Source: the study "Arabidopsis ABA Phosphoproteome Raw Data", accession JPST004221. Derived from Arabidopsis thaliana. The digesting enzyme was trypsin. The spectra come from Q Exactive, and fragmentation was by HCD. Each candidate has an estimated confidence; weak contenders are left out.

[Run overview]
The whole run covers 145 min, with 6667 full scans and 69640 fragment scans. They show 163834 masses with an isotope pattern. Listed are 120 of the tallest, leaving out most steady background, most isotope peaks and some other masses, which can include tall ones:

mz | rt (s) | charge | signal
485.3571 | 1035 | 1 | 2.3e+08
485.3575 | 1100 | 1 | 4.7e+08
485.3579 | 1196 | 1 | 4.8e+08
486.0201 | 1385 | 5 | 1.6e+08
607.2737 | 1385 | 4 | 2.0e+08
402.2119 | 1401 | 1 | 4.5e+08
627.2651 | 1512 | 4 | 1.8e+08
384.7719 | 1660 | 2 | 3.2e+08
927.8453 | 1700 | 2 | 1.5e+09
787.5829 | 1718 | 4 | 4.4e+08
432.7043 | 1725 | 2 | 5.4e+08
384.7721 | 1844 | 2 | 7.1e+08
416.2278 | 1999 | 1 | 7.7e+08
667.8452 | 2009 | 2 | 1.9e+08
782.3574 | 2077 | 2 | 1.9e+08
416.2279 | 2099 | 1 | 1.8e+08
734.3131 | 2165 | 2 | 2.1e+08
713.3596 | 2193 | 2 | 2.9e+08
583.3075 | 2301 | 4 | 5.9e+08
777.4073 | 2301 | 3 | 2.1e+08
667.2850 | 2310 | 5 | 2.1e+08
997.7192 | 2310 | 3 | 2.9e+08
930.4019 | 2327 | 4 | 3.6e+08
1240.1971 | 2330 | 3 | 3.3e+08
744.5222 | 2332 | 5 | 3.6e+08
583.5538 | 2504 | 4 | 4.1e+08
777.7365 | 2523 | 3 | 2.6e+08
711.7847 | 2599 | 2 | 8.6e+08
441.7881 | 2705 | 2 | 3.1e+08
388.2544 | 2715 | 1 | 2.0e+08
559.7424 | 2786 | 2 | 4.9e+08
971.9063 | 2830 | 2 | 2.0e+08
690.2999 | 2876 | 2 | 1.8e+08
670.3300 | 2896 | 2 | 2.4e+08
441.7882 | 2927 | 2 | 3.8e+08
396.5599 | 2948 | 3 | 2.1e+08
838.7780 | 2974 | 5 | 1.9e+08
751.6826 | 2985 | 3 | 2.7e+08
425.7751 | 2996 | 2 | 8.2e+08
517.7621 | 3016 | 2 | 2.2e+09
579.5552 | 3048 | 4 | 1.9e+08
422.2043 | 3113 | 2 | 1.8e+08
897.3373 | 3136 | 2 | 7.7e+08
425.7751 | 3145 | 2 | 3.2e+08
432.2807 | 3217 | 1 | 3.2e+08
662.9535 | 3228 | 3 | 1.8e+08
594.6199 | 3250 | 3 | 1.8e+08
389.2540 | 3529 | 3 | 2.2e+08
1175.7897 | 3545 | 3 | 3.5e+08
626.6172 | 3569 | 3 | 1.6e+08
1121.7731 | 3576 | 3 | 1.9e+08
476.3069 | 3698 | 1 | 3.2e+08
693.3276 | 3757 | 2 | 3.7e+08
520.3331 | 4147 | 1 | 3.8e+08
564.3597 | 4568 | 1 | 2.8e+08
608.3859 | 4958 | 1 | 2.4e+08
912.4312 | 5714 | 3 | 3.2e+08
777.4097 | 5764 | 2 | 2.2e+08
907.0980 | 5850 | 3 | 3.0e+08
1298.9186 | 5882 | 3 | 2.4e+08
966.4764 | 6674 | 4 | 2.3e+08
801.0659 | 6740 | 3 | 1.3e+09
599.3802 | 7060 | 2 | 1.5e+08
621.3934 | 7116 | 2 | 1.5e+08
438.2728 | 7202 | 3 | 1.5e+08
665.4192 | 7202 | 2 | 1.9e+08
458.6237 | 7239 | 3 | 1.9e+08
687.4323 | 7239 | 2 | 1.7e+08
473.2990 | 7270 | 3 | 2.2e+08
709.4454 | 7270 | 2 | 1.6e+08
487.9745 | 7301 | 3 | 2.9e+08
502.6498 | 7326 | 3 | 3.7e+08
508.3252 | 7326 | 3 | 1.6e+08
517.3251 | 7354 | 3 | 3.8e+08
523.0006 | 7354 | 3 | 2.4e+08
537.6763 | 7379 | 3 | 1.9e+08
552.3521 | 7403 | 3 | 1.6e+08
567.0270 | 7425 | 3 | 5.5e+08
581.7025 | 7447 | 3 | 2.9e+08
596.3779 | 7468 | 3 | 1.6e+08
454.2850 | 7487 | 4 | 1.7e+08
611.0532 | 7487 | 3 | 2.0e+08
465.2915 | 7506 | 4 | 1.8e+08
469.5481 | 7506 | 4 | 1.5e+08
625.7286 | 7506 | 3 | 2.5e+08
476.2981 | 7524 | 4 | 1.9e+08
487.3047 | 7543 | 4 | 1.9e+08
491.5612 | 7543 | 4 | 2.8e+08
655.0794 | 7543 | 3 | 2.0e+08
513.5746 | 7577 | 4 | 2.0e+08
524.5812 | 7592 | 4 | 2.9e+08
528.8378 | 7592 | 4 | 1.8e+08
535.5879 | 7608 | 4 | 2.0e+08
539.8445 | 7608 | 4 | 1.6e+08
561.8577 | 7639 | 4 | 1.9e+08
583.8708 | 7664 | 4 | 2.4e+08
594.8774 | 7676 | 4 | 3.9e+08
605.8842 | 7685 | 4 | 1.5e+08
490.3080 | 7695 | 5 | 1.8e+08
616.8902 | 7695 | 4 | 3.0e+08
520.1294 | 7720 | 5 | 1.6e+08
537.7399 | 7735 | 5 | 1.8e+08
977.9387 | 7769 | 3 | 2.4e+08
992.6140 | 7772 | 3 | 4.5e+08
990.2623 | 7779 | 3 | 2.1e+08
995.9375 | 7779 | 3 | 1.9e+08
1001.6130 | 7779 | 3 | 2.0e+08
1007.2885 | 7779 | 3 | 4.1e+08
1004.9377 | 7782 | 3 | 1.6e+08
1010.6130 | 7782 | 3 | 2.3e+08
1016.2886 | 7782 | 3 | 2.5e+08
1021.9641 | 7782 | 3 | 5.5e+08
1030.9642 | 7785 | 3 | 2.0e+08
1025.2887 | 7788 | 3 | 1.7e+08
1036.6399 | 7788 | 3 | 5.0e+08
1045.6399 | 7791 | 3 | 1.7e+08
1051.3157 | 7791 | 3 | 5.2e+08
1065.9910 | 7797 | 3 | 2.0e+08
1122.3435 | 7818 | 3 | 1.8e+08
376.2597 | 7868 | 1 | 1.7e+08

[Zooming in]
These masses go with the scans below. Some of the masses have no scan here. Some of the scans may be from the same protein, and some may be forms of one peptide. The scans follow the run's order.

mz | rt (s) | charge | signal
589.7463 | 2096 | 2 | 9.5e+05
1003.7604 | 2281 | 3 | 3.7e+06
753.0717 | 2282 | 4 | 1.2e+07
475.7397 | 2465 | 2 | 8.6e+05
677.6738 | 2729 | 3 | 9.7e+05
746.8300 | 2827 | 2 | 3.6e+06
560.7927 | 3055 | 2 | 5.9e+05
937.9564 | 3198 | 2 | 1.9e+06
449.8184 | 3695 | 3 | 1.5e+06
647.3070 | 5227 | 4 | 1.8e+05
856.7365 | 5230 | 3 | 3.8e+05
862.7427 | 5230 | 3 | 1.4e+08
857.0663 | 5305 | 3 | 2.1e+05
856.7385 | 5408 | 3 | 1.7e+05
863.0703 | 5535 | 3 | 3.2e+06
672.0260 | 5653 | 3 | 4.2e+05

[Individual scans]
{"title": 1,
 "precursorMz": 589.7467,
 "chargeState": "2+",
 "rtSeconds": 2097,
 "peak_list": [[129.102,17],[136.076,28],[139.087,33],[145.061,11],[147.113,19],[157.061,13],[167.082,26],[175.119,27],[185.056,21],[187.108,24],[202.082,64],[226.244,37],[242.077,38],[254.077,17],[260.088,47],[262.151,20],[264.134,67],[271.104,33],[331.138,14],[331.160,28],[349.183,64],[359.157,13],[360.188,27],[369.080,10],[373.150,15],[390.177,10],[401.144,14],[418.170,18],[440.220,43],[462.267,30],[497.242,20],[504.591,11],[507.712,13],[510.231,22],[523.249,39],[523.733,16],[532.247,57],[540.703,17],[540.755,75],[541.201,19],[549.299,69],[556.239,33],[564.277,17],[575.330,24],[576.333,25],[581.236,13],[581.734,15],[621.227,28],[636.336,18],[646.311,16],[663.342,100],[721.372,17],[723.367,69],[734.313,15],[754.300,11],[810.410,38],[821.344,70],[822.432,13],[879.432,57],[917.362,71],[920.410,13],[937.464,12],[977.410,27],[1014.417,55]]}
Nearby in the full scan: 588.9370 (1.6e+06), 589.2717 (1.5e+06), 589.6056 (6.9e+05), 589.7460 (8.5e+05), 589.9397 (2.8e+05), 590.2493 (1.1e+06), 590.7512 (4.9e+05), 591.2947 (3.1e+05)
Possible identities:
  SNS[Phospho]FNSLSSR	very strong, 99%
Source protein: ASI1-immunoprecipitated protein 2 (AIPP2, F4IYH6)
Labelled peaks: y1+ (175.119), y2+ (262.151), y3+ (349.183), y4+ (462.267), y5+ (549.299), y6+ (663.342), y7+ (810.410), y8+ (977.410), b2+ (202.082), b3+ (369.080), y6-NH3+ (646.311), y8-H3PO4+ (879.432), y8-H3PO4++ (440.220), y9-H3PO4++ (497.242), b2-NH3+ (185.056), b3-H3PO4+ (271.104), b4-H3PO4+ (418.170), parent-H3PO4++ (540.755), parent-NH3++ (581.236), parent-NH3++ isotope (581.734)

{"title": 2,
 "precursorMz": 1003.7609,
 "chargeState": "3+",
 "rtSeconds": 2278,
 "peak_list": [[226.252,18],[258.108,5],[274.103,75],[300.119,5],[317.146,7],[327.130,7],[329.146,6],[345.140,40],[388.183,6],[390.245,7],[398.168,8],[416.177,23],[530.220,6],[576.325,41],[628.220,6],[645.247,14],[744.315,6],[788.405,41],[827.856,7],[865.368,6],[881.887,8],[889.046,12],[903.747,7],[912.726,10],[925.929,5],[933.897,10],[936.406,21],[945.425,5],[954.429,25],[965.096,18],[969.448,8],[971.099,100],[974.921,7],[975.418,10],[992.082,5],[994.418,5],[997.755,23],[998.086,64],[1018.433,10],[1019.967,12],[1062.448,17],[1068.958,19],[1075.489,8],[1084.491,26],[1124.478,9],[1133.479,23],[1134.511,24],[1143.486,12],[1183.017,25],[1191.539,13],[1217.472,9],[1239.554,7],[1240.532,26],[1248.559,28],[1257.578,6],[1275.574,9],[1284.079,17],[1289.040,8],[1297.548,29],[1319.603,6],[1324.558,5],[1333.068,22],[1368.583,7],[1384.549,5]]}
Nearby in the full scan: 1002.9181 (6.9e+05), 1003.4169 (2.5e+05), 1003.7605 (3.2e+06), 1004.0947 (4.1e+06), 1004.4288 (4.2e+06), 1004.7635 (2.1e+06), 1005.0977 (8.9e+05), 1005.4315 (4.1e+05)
Possible identities:
  SDAAANDVETSGEHNRPDTSS[Phospho]PDWSKR	strong, 90%
Source protein: RNA-binding motif protein 25 (RBM25, Q8VY15)
Labelled peaks: y3+ (390.245), y4+ (576.325), y6+ (788.405), y9+ (1143.486), y14++ (881.887), y16++ (974.921), y17++ (1018.433), y18++ (1068.958), y19++ (1133.479), y20++ (1183.017), y21++ (1240.532), y22++ (1297.548), y23++ (1333.068), y24++ (1368.583), y24+++ (912.726), y25+++ (936.406), b3+ (274.103), b4+ (345.140), b5+ (416.177), b6+ (530.220), b7+ (645.247), b8+ (744.315), b14+ (1384.549), b16++ (827.856), b18++ (933.897), b23++ (1217.472), y11-H3PO4+ (1257.578), y16-H3PO4++ (925.929), y17-H3PO4++ (969.448), y18-H3PO4++ (1019.967), y19-H3PO4++ (1084.491), y19-H2O++ (1124.478), y21-H3PO4++ (1191.539), y22-H3PO4++ (1248.559), y22-NH3++ (1289.040), y23-H3PO4++ (1284.079), y23-NH3++ (1324.558), y24-H3PO4++ (1319.603), b4-H2O+ (327.130), b5-H2O+ (398.168), b7-NH3+ (628.220), b19-H2O++ (975.418), b21-H3PO4++ (1062.448), a4+ (317.146), a5+ (388.183), parent-H3PO4+++ (971.099), parent-H2O+++ (997.755), parent-NH3+++ (998.086), int. DAA (258.108), int. NDV (329.146)

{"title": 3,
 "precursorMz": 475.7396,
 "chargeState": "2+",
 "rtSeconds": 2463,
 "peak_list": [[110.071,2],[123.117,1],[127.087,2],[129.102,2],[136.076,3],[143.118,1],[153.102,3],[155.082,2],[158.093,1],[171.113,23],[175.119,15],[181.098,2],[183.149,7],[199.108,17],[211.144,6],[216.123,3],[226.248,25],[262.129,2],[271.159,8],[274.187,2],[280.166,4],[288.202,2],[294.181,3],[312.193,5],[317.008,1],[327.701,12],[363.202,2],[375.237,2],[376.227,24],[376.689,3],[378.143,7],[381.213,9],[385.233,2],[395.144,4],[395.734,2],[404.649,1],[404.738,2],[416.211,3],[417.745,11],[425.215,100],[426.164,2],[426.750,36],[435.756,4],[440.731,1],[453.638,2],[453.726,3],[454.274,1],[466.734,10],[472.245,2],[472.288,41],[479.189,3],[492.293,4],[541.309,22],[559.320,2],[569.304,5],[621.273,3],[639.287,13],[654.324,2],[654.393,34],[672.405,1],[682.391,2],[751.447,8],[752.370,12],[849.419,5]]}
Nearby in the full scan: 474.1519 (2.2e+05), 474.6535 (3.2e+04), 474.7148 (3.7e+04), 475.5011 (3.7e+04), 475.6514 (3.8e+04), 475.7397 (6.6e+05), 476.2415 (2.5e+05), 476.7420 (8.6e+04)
Possible identities:
  TPLS[Phospho]PTVR	very strong, 99%
Source protein: Probable apyrase 7 (APY7, F4JSH1)
Labelled peaks: y1+ (175.119), y2+ (274.187), y3+ (375.237), y4+ (472.288), y5+ (639.287), y6+ (752.370), y6++ (376.689), y7+ (849.419), y7++ (425.215), b2+ (199.108), b3+ (312.193), b4+ (479.189), y1-NH3+ (158.093), y4-H2O+ (454.274), y5-H3PO4+ (541.309), y5-H2O+ (621.273), y5-H3PO4++ (271.159), y6-H3PO4+ (654.393), y6-H3PO4++ (327.701), y7-H3PO4+ (751.447), y7-H3PO4++ (376.227), y7-H2O++ (416.211), b2-H2O+ (181.098), b3-H2O+ (294.181), b4-H3PO4+ (381.213), a2+ (171.113), parent-H3PO4++ (426.750), parent-H2O++ (466.734), int. PL-CO (183.149), int. PL (211.144), int. PLS[Phospho] (378.143)

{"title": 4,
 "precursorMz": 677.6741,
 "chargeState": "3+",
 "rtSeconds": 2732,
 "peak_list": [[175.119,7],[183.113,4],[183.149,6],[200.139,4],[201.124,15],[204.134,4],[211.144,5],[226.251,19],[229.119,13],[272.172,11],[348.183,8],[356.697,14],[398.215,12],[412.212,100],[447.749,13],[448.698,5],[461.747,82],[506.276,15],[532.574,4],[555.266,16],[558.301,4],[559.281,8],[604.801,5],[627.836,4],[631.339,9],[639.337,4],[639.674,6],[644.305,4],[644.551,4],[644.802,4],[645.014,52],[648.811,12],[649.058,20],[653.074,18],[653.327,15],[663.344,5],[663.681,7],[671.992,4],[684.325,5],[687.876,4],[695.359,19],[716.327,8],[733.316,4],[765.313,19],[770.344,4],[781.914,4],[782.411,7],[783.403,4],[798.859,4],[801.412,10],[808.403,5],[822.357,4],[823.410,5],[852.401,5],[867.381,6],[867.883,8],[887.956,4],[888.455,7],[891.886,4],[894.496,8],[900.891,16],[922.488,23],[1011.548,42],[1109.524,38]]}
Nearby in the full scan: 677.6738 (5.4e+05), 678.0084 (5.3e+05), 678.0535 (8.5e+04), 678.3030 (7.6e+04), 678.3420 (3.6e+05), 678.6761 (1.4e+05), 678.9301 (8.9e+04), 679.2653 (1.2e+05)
Possible identities:
  RVGGSTHQVPIEIGS[Phospho]TQGK	moderate, 65%
  RVGGSTHQVPIEIGST[Phospho]QGK	very weak, 35%
Too few site-determining ions to place the modification firmly.
Source protein: Small ribosomal subunit protein uS7cz/uS7cy (rps7-A, P61841)
Labelled peaks, taking the likeliest candidate: y2+ (204.134), y7+ (770.344), y10+ (1109.524), y10++ (555.266), y11++ (604.801), b6+ (558.301), b7+ (695.359), b7++ (348.183), b8+ (823.410), b8++ (412.212), b9+ (922.488), b9++ (461.747), b12++ (631.339), b13++ (687.876), y6-H3PO4+ (559.281), y8-H3PO4+ (801.412), y10-H3PO4+ (1011.548), y10-H3PO4++ (506.276), y15-H3PO4++ (782.411), a9+ (894.496), parent-H3PO4+++ (645.014), parent-NH3+++ (671.992), int. PI-CO (183.149), int. PI (211.144)

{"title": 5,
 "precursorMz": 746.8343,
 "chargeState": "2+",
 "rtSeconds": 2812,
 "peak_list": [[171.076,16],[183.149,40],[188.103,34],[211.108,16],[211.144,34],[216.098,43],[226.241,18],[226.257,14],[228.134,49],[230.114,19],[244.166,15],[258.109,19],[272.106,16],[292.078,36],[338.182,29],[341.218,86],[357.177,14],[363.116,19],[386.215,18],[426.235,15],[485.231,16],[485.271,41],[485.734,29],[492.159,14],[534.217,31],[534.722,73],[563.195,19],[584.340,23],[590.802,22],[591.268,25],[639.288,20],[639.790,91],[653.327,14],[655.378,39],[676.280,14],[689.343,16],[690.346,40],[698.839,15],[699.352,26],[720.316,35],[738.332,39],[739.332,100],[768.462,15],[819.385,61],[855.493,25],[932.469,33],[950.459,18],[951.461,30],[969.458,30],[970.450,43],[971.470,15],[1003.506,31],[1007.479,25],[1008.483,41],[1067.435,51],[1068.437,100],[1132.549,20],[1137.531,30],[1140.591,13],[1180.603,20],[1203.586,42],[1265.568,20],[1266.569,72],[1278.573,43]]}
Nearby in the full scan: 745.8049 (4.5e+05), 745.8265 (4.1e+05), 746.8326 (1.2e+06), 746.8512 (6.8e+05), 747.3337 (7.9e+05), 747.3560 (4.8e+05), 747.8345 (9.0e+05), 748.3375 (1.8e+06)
Possible identities:
  NTPLPASC[Carbamidomethyl]VS[Phospho]PNR	moderate, 75%
  NTPLPAS[Phospho]C[Carbamidomethyl]VSPNR	very weak, 10%
Too few site-determining ions to place the modification firmly.
Source protein: ASI1-immunoprecipitated protein 2 (AIPP2, F4IYH6)
Labelled peaks, taking the likeliest candidate: y3+ (386.215), y9+ (1067.435), y9++ (534.217), y11++ (639.288), b2+ (216.098), b4+ (426.235), y9-H3PO4+ (969.458), y9-H3PO4++ (485.231), a2+ (188.103)
Probably mixed in: VQEEGPAESLDYR (2+, m/z 746.85): b2+ (228.134), y2+ (338.182), b3+ (357.177), y5+ (653.327), y8+ (950.459), y9+ (1007.479), y11+ (1265.568)

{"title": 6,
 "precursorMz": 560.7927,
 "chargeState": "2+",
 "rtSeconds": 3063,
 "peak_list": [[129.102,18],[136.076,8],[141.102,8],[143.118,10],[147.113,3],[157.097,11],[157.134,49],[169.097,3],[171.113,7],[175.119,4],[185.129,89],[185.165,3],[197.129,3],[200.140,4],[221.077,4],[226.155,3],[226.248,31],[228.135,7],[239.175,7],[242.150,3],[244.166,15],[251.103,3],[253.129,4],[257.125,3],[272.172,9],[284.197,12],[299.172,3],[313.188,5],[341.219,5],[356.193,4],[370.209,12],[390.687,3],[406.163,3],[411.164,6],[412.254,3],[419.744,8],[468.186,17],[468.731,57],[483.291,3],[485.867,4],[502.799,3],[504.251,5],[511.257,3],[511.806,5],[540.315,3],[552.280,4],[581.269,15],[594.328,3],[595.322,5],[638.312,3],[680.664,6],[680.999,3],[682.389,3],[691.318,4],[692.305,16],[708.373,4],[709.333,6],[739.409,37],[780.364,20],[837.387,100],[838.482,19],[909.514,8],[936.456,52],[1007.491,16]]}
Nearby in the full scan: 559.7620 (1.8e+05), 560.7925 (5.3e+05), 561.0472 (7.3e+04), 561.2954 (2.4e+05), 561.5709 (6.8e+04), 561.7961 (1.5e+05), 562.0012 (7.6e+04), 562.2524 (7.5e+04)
Possible identities:
  LAVGAQIGS[Phospho]PK	very strong, 99%
Source protein: ASI1-immunoprecipitated protein 2 (AIPP2, F4IYH6)
Labelled peaks: y1+ (147.113), y2+ (244.166), y3+ (411.164), y4+ (468.186), y5+ (581.269), y6+ (709.333), y7+ (780.364), y7++ (390.687), y8+ (837.387), y9+ (936.456), y9++ (468.731), y10+ (1007.491), y10++ (504.251), b2+ (185.129), b3+ (284.197), b4+ (341.219), b5+ (412.254), b6+ (540.315), y1-H2O+ (129.102), y2-H2O+ (226.155), y3-H3PO4+ (313.188), y4-H3PO4+ (370.209), y5-H3PO4+ (483.291), y5-H3PO4++ (242.150), y6-H2O+ (691.318), y6-NH3+ (692.305), y7-H3PO4+ (682.389), y8-H3PO4+ (739.409), y9-H3PO4+ (838.482), y9-H3PO4++ (419.744), y10-H3PO4+ (909.514), a2+ (157.134), parent-H3PO4++ (511.806), parent-NH3++ (552.280), int. AV-CO (143.118), int. VG (157.097), int. AV (171.113), int. AVG (228.135), int. GAQ (257.125), int. QIG (299.172), int. VGAQ (356.193)

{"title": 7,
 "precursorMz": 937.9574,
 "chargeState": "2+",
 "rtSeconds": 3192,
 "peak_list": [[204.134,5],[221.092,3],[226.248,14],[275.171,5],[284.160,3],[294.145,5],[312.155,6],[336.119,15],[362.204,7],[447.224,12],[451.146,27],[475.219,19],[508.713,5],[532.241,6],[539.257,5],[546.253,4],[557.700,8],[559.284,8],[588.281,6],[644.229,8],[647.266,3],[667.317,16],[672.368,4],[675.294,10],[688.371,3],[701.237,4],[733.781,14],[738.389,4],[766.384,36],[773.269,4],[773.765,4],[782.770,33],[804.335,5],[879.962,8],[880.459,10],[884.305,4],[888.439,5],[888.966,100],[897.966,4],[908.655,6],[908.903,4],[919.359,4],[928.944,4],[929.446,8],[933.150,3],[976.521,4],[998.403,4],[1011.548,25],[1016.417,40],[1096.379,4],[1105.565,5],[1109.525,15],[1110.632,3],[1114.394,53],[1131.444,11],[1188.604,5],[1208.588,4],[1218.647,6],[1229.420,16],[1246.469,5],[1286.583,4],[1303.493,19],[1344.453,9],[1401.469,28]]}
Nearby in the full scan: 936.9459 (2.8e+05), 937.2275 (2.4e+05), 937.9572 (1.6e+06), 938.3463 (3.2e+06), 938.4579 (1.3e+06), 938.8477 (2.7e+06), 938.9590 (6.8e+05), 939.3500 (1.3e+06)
Possible identities:
  VGGSTHQVPIEIGS[Phospho]TQGK	weak, 60%
  VGGSTHQVPIEIGST[Phospho]QGK	very weak, 30%
Too few site-determining ions to place the modification firmly.
Source protein: Small ribosomal subunit protein uS7cz/uS7cy (rps7-A, P61841)
Labelled peaks, taking the likeliest candidate: y2+ (204.134), y10+ (1109.525), y11+ (1208.588), b6+ (539.257), b7+ (667.317), b8+ (766.384), b10+ (976.521), b11+ (1105.565), b12+ (1218.647), y6-H3PO4+ (559.284), y7-H3PO4+ (672.368), y10-H3PO4+ (1011.548), y13-H3PO4++ (688.371), a8+ (738.389), parent-H3PO4++ (888.966), parent-H2O++ (928.944), parent-NH3++ (929.446)

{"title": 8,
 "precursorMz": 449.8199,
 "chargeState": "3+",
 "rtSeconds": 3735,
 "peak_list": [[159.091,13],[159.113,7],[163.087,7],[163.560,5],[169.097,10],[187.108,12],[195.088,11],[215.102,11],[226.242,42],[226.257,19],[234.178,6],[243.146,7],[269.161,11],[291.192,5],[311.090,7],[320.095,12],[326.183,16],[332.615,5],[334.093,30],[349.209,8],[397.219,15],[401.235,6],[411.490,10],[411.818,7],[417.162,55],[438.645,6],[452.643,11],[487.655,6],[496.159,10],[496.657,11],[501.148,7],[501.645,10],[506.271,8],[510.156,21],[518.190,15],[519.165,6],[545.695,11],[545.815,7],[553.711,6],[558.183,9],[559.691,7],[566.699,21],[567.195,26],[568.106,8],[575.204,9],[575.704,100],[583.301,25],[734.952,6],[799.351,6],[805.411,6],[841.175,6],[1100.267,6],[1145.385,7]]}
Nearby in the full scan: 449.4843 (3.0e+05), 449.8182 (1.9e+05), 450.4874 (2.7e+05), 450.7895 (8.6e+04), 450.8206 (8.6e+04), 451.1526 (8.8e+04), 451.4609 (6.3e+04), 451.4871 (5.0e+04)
Possible identities: unidentified

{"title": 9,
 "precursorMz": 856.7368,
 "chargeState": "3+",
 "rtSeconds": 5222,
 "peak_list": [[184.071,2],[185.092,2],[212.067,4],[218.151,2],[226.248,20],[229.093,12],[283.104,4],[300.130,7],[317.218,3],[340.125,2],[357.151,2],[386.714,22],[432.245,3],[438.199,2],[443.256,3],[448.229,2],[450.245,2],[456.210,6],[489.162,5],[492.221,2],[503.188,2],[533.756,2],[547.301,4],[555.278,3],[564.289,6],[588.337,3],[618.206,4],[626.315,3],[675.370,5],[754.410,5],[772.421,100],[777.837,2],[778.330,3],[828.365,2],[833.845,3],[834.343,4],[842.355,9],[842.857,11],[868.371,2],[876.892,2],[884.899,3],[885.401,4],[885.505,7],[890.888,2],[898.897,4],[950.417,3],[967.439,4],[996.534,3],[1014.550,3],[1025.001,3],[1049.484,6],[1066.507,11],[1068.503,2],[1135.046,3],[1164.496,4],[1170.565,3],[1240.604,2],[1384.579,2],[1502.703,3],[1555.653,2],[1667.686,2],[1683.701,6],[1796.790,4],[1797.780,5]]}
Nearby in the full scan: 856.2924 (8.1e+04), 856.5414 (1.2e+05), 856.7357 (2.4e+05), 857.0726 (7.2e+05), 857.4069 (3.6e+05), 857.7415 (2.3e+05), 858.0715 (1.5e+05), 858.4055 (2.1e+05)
Possible identities:
  NNAGYPHNVVFDED[Dehydrated]EIPSGVDVAK	weak, 50%
  NNAGYPHNVVFD[Dehydrated]EDEIPSGVDVAK	very weak, 20%
  NNAGYPHNVVFDE[Dehydrated]DEIPSGVDVAK	very weak, 20%
Too few site-determining ions to place the modification firmly.
Source protein: Plastocyanin major isoform, chloroplastic (DRT112, P42699)
Labelled peaks, taking the likeliest candidate: y2+ (218.151), y3+ (317.218), y4+ (432.245), y6+ (588.337), y7+ (675.370), y8+ (772.421), y8++ (386.714), y9+ (885.505), y9++ (443.256), y10+ (1014.550), y12+ (1240.604), y14+ (1502.703), y19++ (1025.001), y21++ (1135.046), y22++ (1170.565), b2+ (229.093), b3+ (300.130), b4+ (357.151), b8+ (868.371), b9+ (967.439), b10+ (1066.507), b10++ (533.756), b14++ (777.837), b15+ (1683.701), b15++ (842.355), b16+ (1796.790), b16++ (898.897), y8-H2O+ (754.410), y10-H2O+ (996.534), b2-NH3+ (212.067), b3-NH3+ (283.104), b4-NH3+ (340.125), b5-NH3+ (503.188), b9-NH3+ (950.417), b10-NH3+ (1049.484), b15-NH3++ (833.845), int. PS (185.092), int. PHNV (448.229), int. HNVV (450.245), int. PSGVD (456.210), int. FDED[Dehydrated] (489.162), int. PHNVV (547.301), int. PSGVDV (555.278), b15-NH3++ isotope (834.343), b15++ isotope (842.857), b16+ isotope (1797.780)

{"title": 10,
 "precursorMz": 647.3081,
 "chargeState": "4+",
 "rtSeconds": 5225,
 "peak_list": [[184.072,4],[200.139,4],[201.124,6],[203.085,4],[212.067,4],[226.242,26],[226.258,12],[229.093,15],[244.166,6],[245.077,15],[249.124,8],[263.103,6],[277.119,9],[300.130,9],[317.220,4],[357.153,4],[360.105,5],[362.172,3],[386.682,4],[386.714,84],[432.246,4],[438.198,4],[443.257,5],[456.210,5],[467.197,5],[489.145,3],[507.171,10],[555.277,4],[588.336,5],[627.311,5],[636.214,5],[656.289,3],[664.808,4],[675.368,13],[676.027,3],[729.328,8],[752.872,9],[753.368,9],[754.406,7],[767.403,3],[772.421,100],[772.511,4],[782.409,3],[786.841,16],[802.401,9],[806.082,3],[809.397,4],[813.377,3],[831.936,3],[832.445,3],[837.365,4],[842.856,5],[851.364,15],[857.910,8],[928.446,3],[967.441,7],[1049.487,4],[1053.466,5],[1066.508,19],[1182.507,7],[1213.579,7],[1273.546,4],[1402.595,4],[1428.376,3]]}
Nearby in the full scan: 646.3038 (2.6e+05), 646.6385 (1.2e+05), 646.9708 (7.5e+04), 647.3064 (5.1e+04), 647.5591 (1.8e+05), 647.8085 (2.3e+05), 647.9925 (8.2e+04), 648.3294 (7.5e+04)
Possible identities:
  NNAGYPHNVVFDEDEIPSGVDVAK	very strong, 99%
Source protein: Plastocyanin major isoform, chloroplastic (DRT112, P42699)
Labelled peaks: y3+ (317.220), y4+ (432.246), y6+ (588.336), y7+ (675.368), y8+ (772.421), y8++ (386.714), y9++ (443.257), b2+ (229.093), b3+ (300.130), b4+ (357.153), b9+ (967.441), b10+ (1066.508), b11+ (1213.579), b12++ (664.808), b13++ (729.328), b14++ (786.841), b15++ (851.364), y2-H2O+ (200.139), y2-NH3+ (201.124), y8-H2O+ (754.406), b2-NH3+ (212.067), b10-NH3+ (1049.487), b12-NH3++ (656.289), b15-NH3++ (842.856), int. DE (245.077), int. FD (263.103), int. DED (360.105), int. VFD (362.172), int. PSGVD (456.210), int. DEDE (489.145), int. FDED (507.171), int. PSGVDV (555.277)

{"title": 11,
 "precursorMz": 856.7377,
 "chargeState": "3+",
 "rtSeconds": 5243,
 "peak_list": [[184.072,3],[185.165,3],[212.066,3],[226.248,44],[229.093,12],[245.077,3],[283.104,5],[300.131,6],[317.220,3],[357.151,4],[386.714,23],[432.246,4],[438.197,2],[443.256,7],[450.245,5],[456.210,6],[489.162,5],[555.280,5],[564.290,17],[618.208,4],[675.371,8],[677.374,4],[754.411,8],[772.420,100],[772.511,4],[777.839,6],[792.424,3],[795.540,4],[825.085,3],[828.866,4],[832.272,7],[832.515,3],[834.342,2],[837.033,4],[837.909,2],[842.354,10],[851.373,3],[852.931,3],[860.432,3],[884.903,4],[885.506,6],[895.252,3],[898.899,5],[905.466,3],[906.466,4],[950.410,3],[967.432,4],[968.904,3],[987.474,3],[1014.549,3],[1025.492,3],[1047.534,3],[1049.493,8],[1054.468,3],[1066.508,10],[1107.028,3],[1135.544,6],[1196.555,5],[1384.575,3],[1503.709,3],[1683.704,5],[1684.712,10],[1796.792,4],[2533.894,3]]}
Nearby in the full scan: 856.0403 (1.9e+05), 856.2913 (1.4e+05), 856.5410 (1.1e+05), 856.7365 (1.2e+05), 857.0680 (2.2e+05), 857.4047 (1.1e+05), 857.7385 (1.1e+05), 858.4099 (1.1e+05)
Possible identities:
  NNAGYPHNVVFD[Dehydrated]EDEIPSGVDVAK	very weak, 15%
  NNAGYPHNVVFDED[Dehydrated]EIPSGVDVAK	very weak, 15%
  NNAGYPHNVVFDE[Dehydrated]DEIPSGVDVAK	very weak, 5%
Too few site-determining ions to place the modification firmly.
Source protein: Plastocyanin major isoform, chloroplastic (DRT112, P42699), if the peptide is right
Labelled peaks, taking the likeliest candidate: y3+ (317.220), y4+ (432.246), y7+ (675.371), y8+ (772.420), y8++ (386.714), y9+ (885.506), y9++ (443.256), y10+ (1014.549), b2+ (229.093), b3+ (300.131), b4+ (357.151), b9+ (967.432), b10+ (1066.508), b14++ (777.839), b15+ (1683.704), b15++ (842.354), b16+ (1796.792), b16++ (898.899), y8-H2O+ (754.411), b2-NH3+ (212.066), b3-NH3+ (283.104), b9-NH3+ (950.410), b11-NH3+ (1196.555), int. ED (245.077), int. HNVV (450.245), int. PSGVD (456.210), int. FD[Dehydrated]ED (489.162), int. PSGVDV (555.280), b15+ isotope (1684.712)

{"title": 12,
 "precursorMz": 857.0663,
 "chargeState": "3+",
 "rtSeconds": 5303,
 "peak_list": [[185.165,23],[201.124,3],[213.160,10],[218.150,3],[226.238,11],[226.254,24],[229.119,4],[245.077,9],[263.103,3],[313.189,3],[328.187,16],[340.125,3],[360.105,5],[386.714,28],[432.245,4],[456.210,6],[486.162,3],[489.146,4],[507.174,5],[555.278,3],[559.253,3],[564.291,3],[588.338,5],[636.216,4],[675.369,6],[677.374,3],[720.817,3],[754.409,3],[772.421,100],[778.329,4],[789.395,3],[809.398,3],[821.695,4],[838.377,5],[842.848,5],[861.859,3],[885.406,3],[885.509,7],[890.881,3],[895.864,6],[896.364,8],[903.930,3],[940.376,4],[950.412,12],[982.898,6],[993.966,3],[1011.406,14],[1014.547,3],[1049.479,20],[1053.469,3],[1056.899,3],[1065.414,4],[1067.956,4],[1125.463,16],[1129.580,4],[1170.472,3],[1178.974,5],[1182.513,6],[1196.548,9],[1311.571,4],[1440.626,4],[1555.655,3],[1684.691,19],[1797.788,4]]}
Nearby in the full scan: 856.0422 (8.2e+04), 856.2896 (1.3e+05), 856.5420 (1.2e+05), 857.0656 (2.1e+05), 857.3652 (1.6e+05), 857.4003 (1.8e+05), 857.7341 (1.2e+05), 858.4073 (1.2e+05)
Possible identities:
  N[Ammonia-loss]NAGYPHNVVFDEDEIPSGVDVAK	very weak, 35%
  NN[Ammonia-loss]AGYPHNVVFDEDEIPSGVDVAK	very weak, 35%
Too few site-determining ions to place the modification firmly.
Source protein: Plastocyanin major isoform, chloroplastic (DRT112, P42699), if the peptide is right
Labelled peaks, taking the likeliest candidate: y2+ (218.150), y4+ (432.245), y6+ (588.338), y7+ (675.369), y8+ (772.421), y8++ (386.714), y9+ (885.509), y10+ (1014.547), y11+ (1129.580), b4+ (340.125), b9+ (950.412), b10+ (1049.479), b11+ (1196.548), b12+ (1311.571), b13+ (1440.626), b13++ (720.817), b14+ (1555.655), b14++ (778.329), b15+ (1684.691), b15++ (842.848), b16+ (1797.788), y2-NH3+ (201.124), y8-H2O+ (754.409), b5-NH3+ (486.162), b16-NH3++ (890.881), int. DE (245.077), int. FD (263.103), int. NVV (313.189), int. DED (360.105), int. PSGVD (456.210), int. DEDE (489.146), int. FDED (507.174), int. PSGVDV (555.278)

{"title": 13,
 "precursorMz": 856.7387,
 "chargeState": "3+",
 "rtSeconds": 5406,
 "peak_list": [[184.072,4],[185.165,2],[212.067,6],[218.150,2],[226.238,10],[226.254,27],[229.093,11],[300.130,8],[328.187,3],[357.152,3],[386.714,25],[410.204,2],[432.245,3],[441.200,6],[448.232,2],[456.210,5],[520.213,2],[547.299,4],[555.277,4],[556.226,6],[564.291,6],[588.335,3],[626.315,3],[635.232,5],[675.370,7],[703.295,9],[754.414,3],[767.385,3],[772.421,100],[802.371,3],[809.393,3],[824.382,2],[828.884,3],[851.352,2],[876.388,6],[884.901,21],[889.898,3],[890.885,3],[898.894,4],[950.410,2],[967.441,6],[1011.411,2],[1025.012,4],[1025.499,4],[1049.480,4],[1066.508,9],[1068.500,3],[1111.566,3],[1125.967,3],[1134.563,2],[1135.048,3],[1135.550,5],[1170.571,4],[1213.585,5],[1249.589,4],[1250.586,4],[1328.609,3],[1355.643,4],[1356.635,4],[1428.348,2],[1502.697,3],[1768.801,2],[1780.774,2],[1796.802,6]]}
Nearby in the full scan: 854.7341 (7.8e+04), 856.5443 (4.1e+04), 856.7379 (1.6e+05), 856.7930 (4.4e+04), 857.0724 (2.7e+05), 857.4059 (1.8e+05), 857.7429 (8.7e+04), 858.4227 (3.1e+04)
Relative to scan 10, the neutral mass is about 18.01 Da lighter. Shared peaks include scan 10's b9+, b10+, b11+, y4+, y6+, y7+, y8+ and y8++.
Possible identities:
  NNAGYPHNVVFDED[Dehydrated]EIPSGVDVAK	weak, 60%
  NNAGYPHNVVFDEDE[Dehydrated]IPSGVDVAK	very weak, 25%
  NNAGYPHNVVFDE[Dehydrated]DEIPSGVDVAK	very weak, 5%
Too few site-determining ions to place the modification firmly.
Source protein: Plastocyanin major isoform, chloroplastic (DRT112, P42699)
Labelled peaks, taking the likeliest candidate: y2+ (218.150), y4+ (432.245), y6+ (588.335), y7+ (675.370), y8+ (772.421), y8++ (386.714), y11+ (1111.566), y13+ (1355.643), y14+ (1502.697), y19++ (1025.012), y21++ (1135.048), y22++ (1170.571), b2+ (229.093), b3+ (300.130), b4+ (357.152), b5+ (520.213), b9+ (967.441), b10+ (1066.508), b11+ (1213.585), b12+ (1328.609), b16+ (1796.802), b16++ (898.894), y8-H2O+ (754.414), b2-NH3+ (212.067), b8-NH3+ (851.352), b9-NH3+ (950.410), b10-NH3+ (1049.480), b16-H2O++ (889.898), a16+ (1768.801), int. PHNV (448.232), int. PSGVD (456.210), int. PHNVV (547.299), int. PSGVDV (555.277), y21++ isotope (1135.550), y13+ isotope (1356.635)

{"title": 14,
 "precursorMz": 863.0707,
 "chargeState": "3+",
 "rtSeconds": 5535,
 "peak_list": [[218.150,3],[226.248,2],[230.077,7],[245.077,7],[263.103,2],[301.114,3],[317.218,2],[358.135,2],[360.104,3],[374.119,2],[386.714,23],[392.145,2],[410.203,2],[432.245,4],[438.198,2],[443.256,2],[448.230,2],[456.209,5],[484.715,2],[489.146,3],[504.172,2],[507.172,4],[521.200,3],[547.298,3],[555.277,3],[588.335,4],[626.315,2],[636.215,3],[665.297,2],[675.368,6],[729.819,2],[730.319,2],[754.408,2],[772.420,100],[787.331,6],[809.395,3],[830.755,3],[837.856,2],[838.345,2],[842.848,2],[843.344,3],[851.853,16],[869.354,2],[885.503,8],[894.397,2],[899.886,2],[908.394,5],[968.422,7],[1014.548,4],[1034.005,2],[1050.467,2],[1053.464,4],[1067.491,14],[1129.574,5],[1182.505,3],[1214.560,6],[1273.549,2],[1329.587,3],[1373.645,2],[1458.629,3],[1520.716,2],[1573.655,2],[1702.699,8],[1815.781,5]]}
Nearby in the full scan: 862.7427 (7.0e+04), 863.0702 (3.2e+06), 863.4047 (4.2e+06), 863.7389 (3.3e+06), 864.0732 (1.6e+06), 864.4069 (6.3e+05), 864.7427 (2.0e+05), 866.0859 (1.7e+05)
Relative to scan 10, this peptide measures about 0.99 Da heavier. The peaks in common include that scan's y3+, y4+, y6+, y7+, y8+, y8++ and y9++. Shifted by that mass: that scan's b2+ to 230.077, b3+ to 301.114, b4+ to 358.135, b9+ to 968.422, b10+ to 1067.491.
Possible identities:
  N[Deamidated]NAGYPHNVVFDEDEIPSGVDVAK	weak, 55%
  NN[Deamidated]AGYPHNVVFDEDEIPSGVDVAK	weak, 45%
Too few site-determining ions to place the modification firmly.
Source protein: Plastocyanin major isoform, chloroplastic (DRT112, P42699)
Labelled peaks, taking the likeliest candidate: y2+ (218.150), y3+ (317.218), y4+ (432.245), y6+ (588.335), y7+ (675.368), y8+ (772.420), y8++ (386.714), y9+ (885.503), y9++ (443.256), y10+ (1014.548), y11+ (1129.574), y13+ (1373.645), y14+ (1520.716), y19++ (1034.005), b2+ (230.077), b3+ (301.114), b4+ (358.135), b5+ (521.200), b8+ (869.354), b9+ (968.422), b9++ (484.715), b10+ (1067.491), b11+ (1214.560), b12+ (1329.587), b12++ (665.297), b13+ (1458.629), b13++ (729.819), b14+ (1573.655), b14++ (787.331), b15+ (1702.699), b15++ (851.853), b16+ (1815.781), b16++ (908.394), y8-H2O+ (754.408), b5-NH3+ (504.172), b10-NH3+ (1050.467), b15-H2O++ (842.848), b15-NH3++ (843.344), b16-NH3++ (899.886), int. DE (245.077), int. FD (263.103), int. DED (360.104), int. EDE (374.119), int. FDE (392.145), int. PHNV (448.230), int. PSGVD (456.209), int. DEDE (489.146), int. FDED (507.172), int. PHNVV (547.298), int. PSGVDV (555.277), b13++ isotope (730.319)

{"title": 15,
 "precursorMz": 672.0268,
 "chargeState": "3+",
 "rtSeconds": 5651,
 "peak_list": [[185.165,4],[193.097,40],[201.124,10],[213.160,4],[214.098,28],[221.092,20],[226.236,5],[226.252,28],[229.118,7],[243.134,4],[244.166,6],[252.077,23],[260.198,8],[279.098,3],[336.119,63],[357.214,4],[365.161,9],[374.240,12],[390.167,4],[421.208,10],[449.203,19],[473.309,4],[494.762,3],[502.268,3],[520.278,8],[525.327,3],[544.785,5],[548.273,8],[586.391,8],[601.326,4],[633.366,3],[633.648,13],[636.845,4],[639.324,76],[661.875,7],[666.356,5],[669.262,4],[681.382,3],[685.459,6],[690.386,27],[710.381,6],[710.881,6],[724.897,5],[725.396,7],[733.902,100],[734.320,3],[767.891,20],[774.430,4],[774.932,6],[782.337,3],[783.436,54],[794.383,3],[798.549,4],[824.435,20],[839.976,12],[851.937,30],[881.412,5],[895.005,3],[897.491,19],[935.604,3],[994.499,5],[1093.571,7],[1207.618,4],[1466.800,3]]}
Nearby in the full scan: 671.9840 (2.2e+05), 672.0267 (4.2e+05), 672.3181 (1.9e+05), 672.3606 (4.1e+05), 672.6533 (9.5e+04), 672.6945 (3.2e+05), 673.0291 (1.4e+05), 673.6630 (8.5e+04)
Possible identities:
  GYDLVSGGTDNHLVLVNLK	very strong, 99%
Source protein: Serine hydroxymethyltransferase 2, mitochondrial (SHM2, Q94C74)
Labelled peaks: y2+ (260.198), y3+ (374.240), y4+ (473.309), y5+ (586.391), y6+ (685.459), y7+ (798.549), y8+ (935.604), y9++ (525.327), y11++ (633.366), y12++ (661.875), y13++ (690.386), y14+ (1466.800), y14++ (733.902), y15++ (783.436), y16++ (839.976), y17++ (897.491), b2+ (221.092), b3+ (336.119), b4+ (449.203), b5+ (548.273), y3-NH3+ (357.214), y13-H2O++ (681.382), y14-H2O++ (724.897), y15-H2O++ (774.430), a2+ (193.097), a4+ (421.208), a5+ (520.278), parent-NH3+++ (666.356), int. LV-CO (185.165), int. DL-CO (201.124), int. LV (213.160), int. DL (229.118), int. YD (279.098), y14-H2O++ isotope (725.396), y15-H2O++ isotope (774.932)

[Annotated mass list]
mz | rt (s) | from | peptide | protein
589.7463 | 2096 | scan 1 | SNS[Phospho]FNSLSSR | AIPP2
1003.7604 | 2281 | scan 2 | SDAAANDVETSGEHNRPDTSS[Phospho]PDWSKR | RBM25
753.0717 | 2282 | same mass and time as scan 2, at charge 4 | SDAAANDVETSGEHNRPDTSS[Phospho]PDWSKR | RBM25
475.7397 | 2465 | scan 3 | TPLS[Phospho]PTVR | APY7
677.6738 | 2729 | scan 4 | RVGGSTHQVPIEIGS[Phospho]TQGK (site uncertain) | rps7-A
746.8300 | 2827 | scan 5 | NTPLPASC[Carbamidomethyl]VS[Phospho]PNR (site uncertain) | AIPP2
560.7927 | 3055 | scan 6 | LAVGAQIGS[Phospho]PK | AIPP2
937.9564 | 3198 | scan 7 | VGGSTHQVPIEIGS[Phospho]TQGK (site uncertain) | rps7-A
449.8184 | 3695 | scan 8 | unknown | -
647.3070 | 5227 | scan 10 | NNAGYPHNVVFDEDEIPSGVDVAK | DRT112
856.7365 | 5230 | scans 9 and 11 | NNAGYPHNVVFDED[Dehydrated]EIPSGVDVAK (site uncertain) | DRT112
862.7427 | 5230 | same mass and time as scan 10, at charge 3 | NNAGYPHNVVFDEDEIPSGVDVAK | DRT112
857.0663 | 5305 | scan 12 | N[Ammonia-loss]NAGYPHNVVFDEDEIPSGVDVAK (only a guess) | DRT112, if the peptide is right
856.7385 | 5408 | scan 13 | NNAGYPHNVVFDED[Dehydrated]EIPSGVDVAK (site uncertain) | DRT112
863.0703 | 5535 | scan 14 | N[Deamidated]NAGYPHNVVFDEDEIPSGVDVAK (site uncertain) | DRT112
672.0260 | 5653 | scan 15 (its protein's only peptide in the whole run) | GYDLVSGGTDNHLVLVNLK | SHM2 (rests on one peptide)

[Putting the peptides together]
- Scans 1, 5 and 6: 3 peptides of ASI1-immunoprecipitated protein 2 (AIPP2, F4IYH6). These scans cover residues 305-315, 375-384 and 845-857 of its 994 residues.
- Scans 4 and 7: 2 peptides of Small ribosomal subunit protein uS7cz/uS7cy (rps7-A, P61841). These scans cover residues 79-97 of its 155 residues.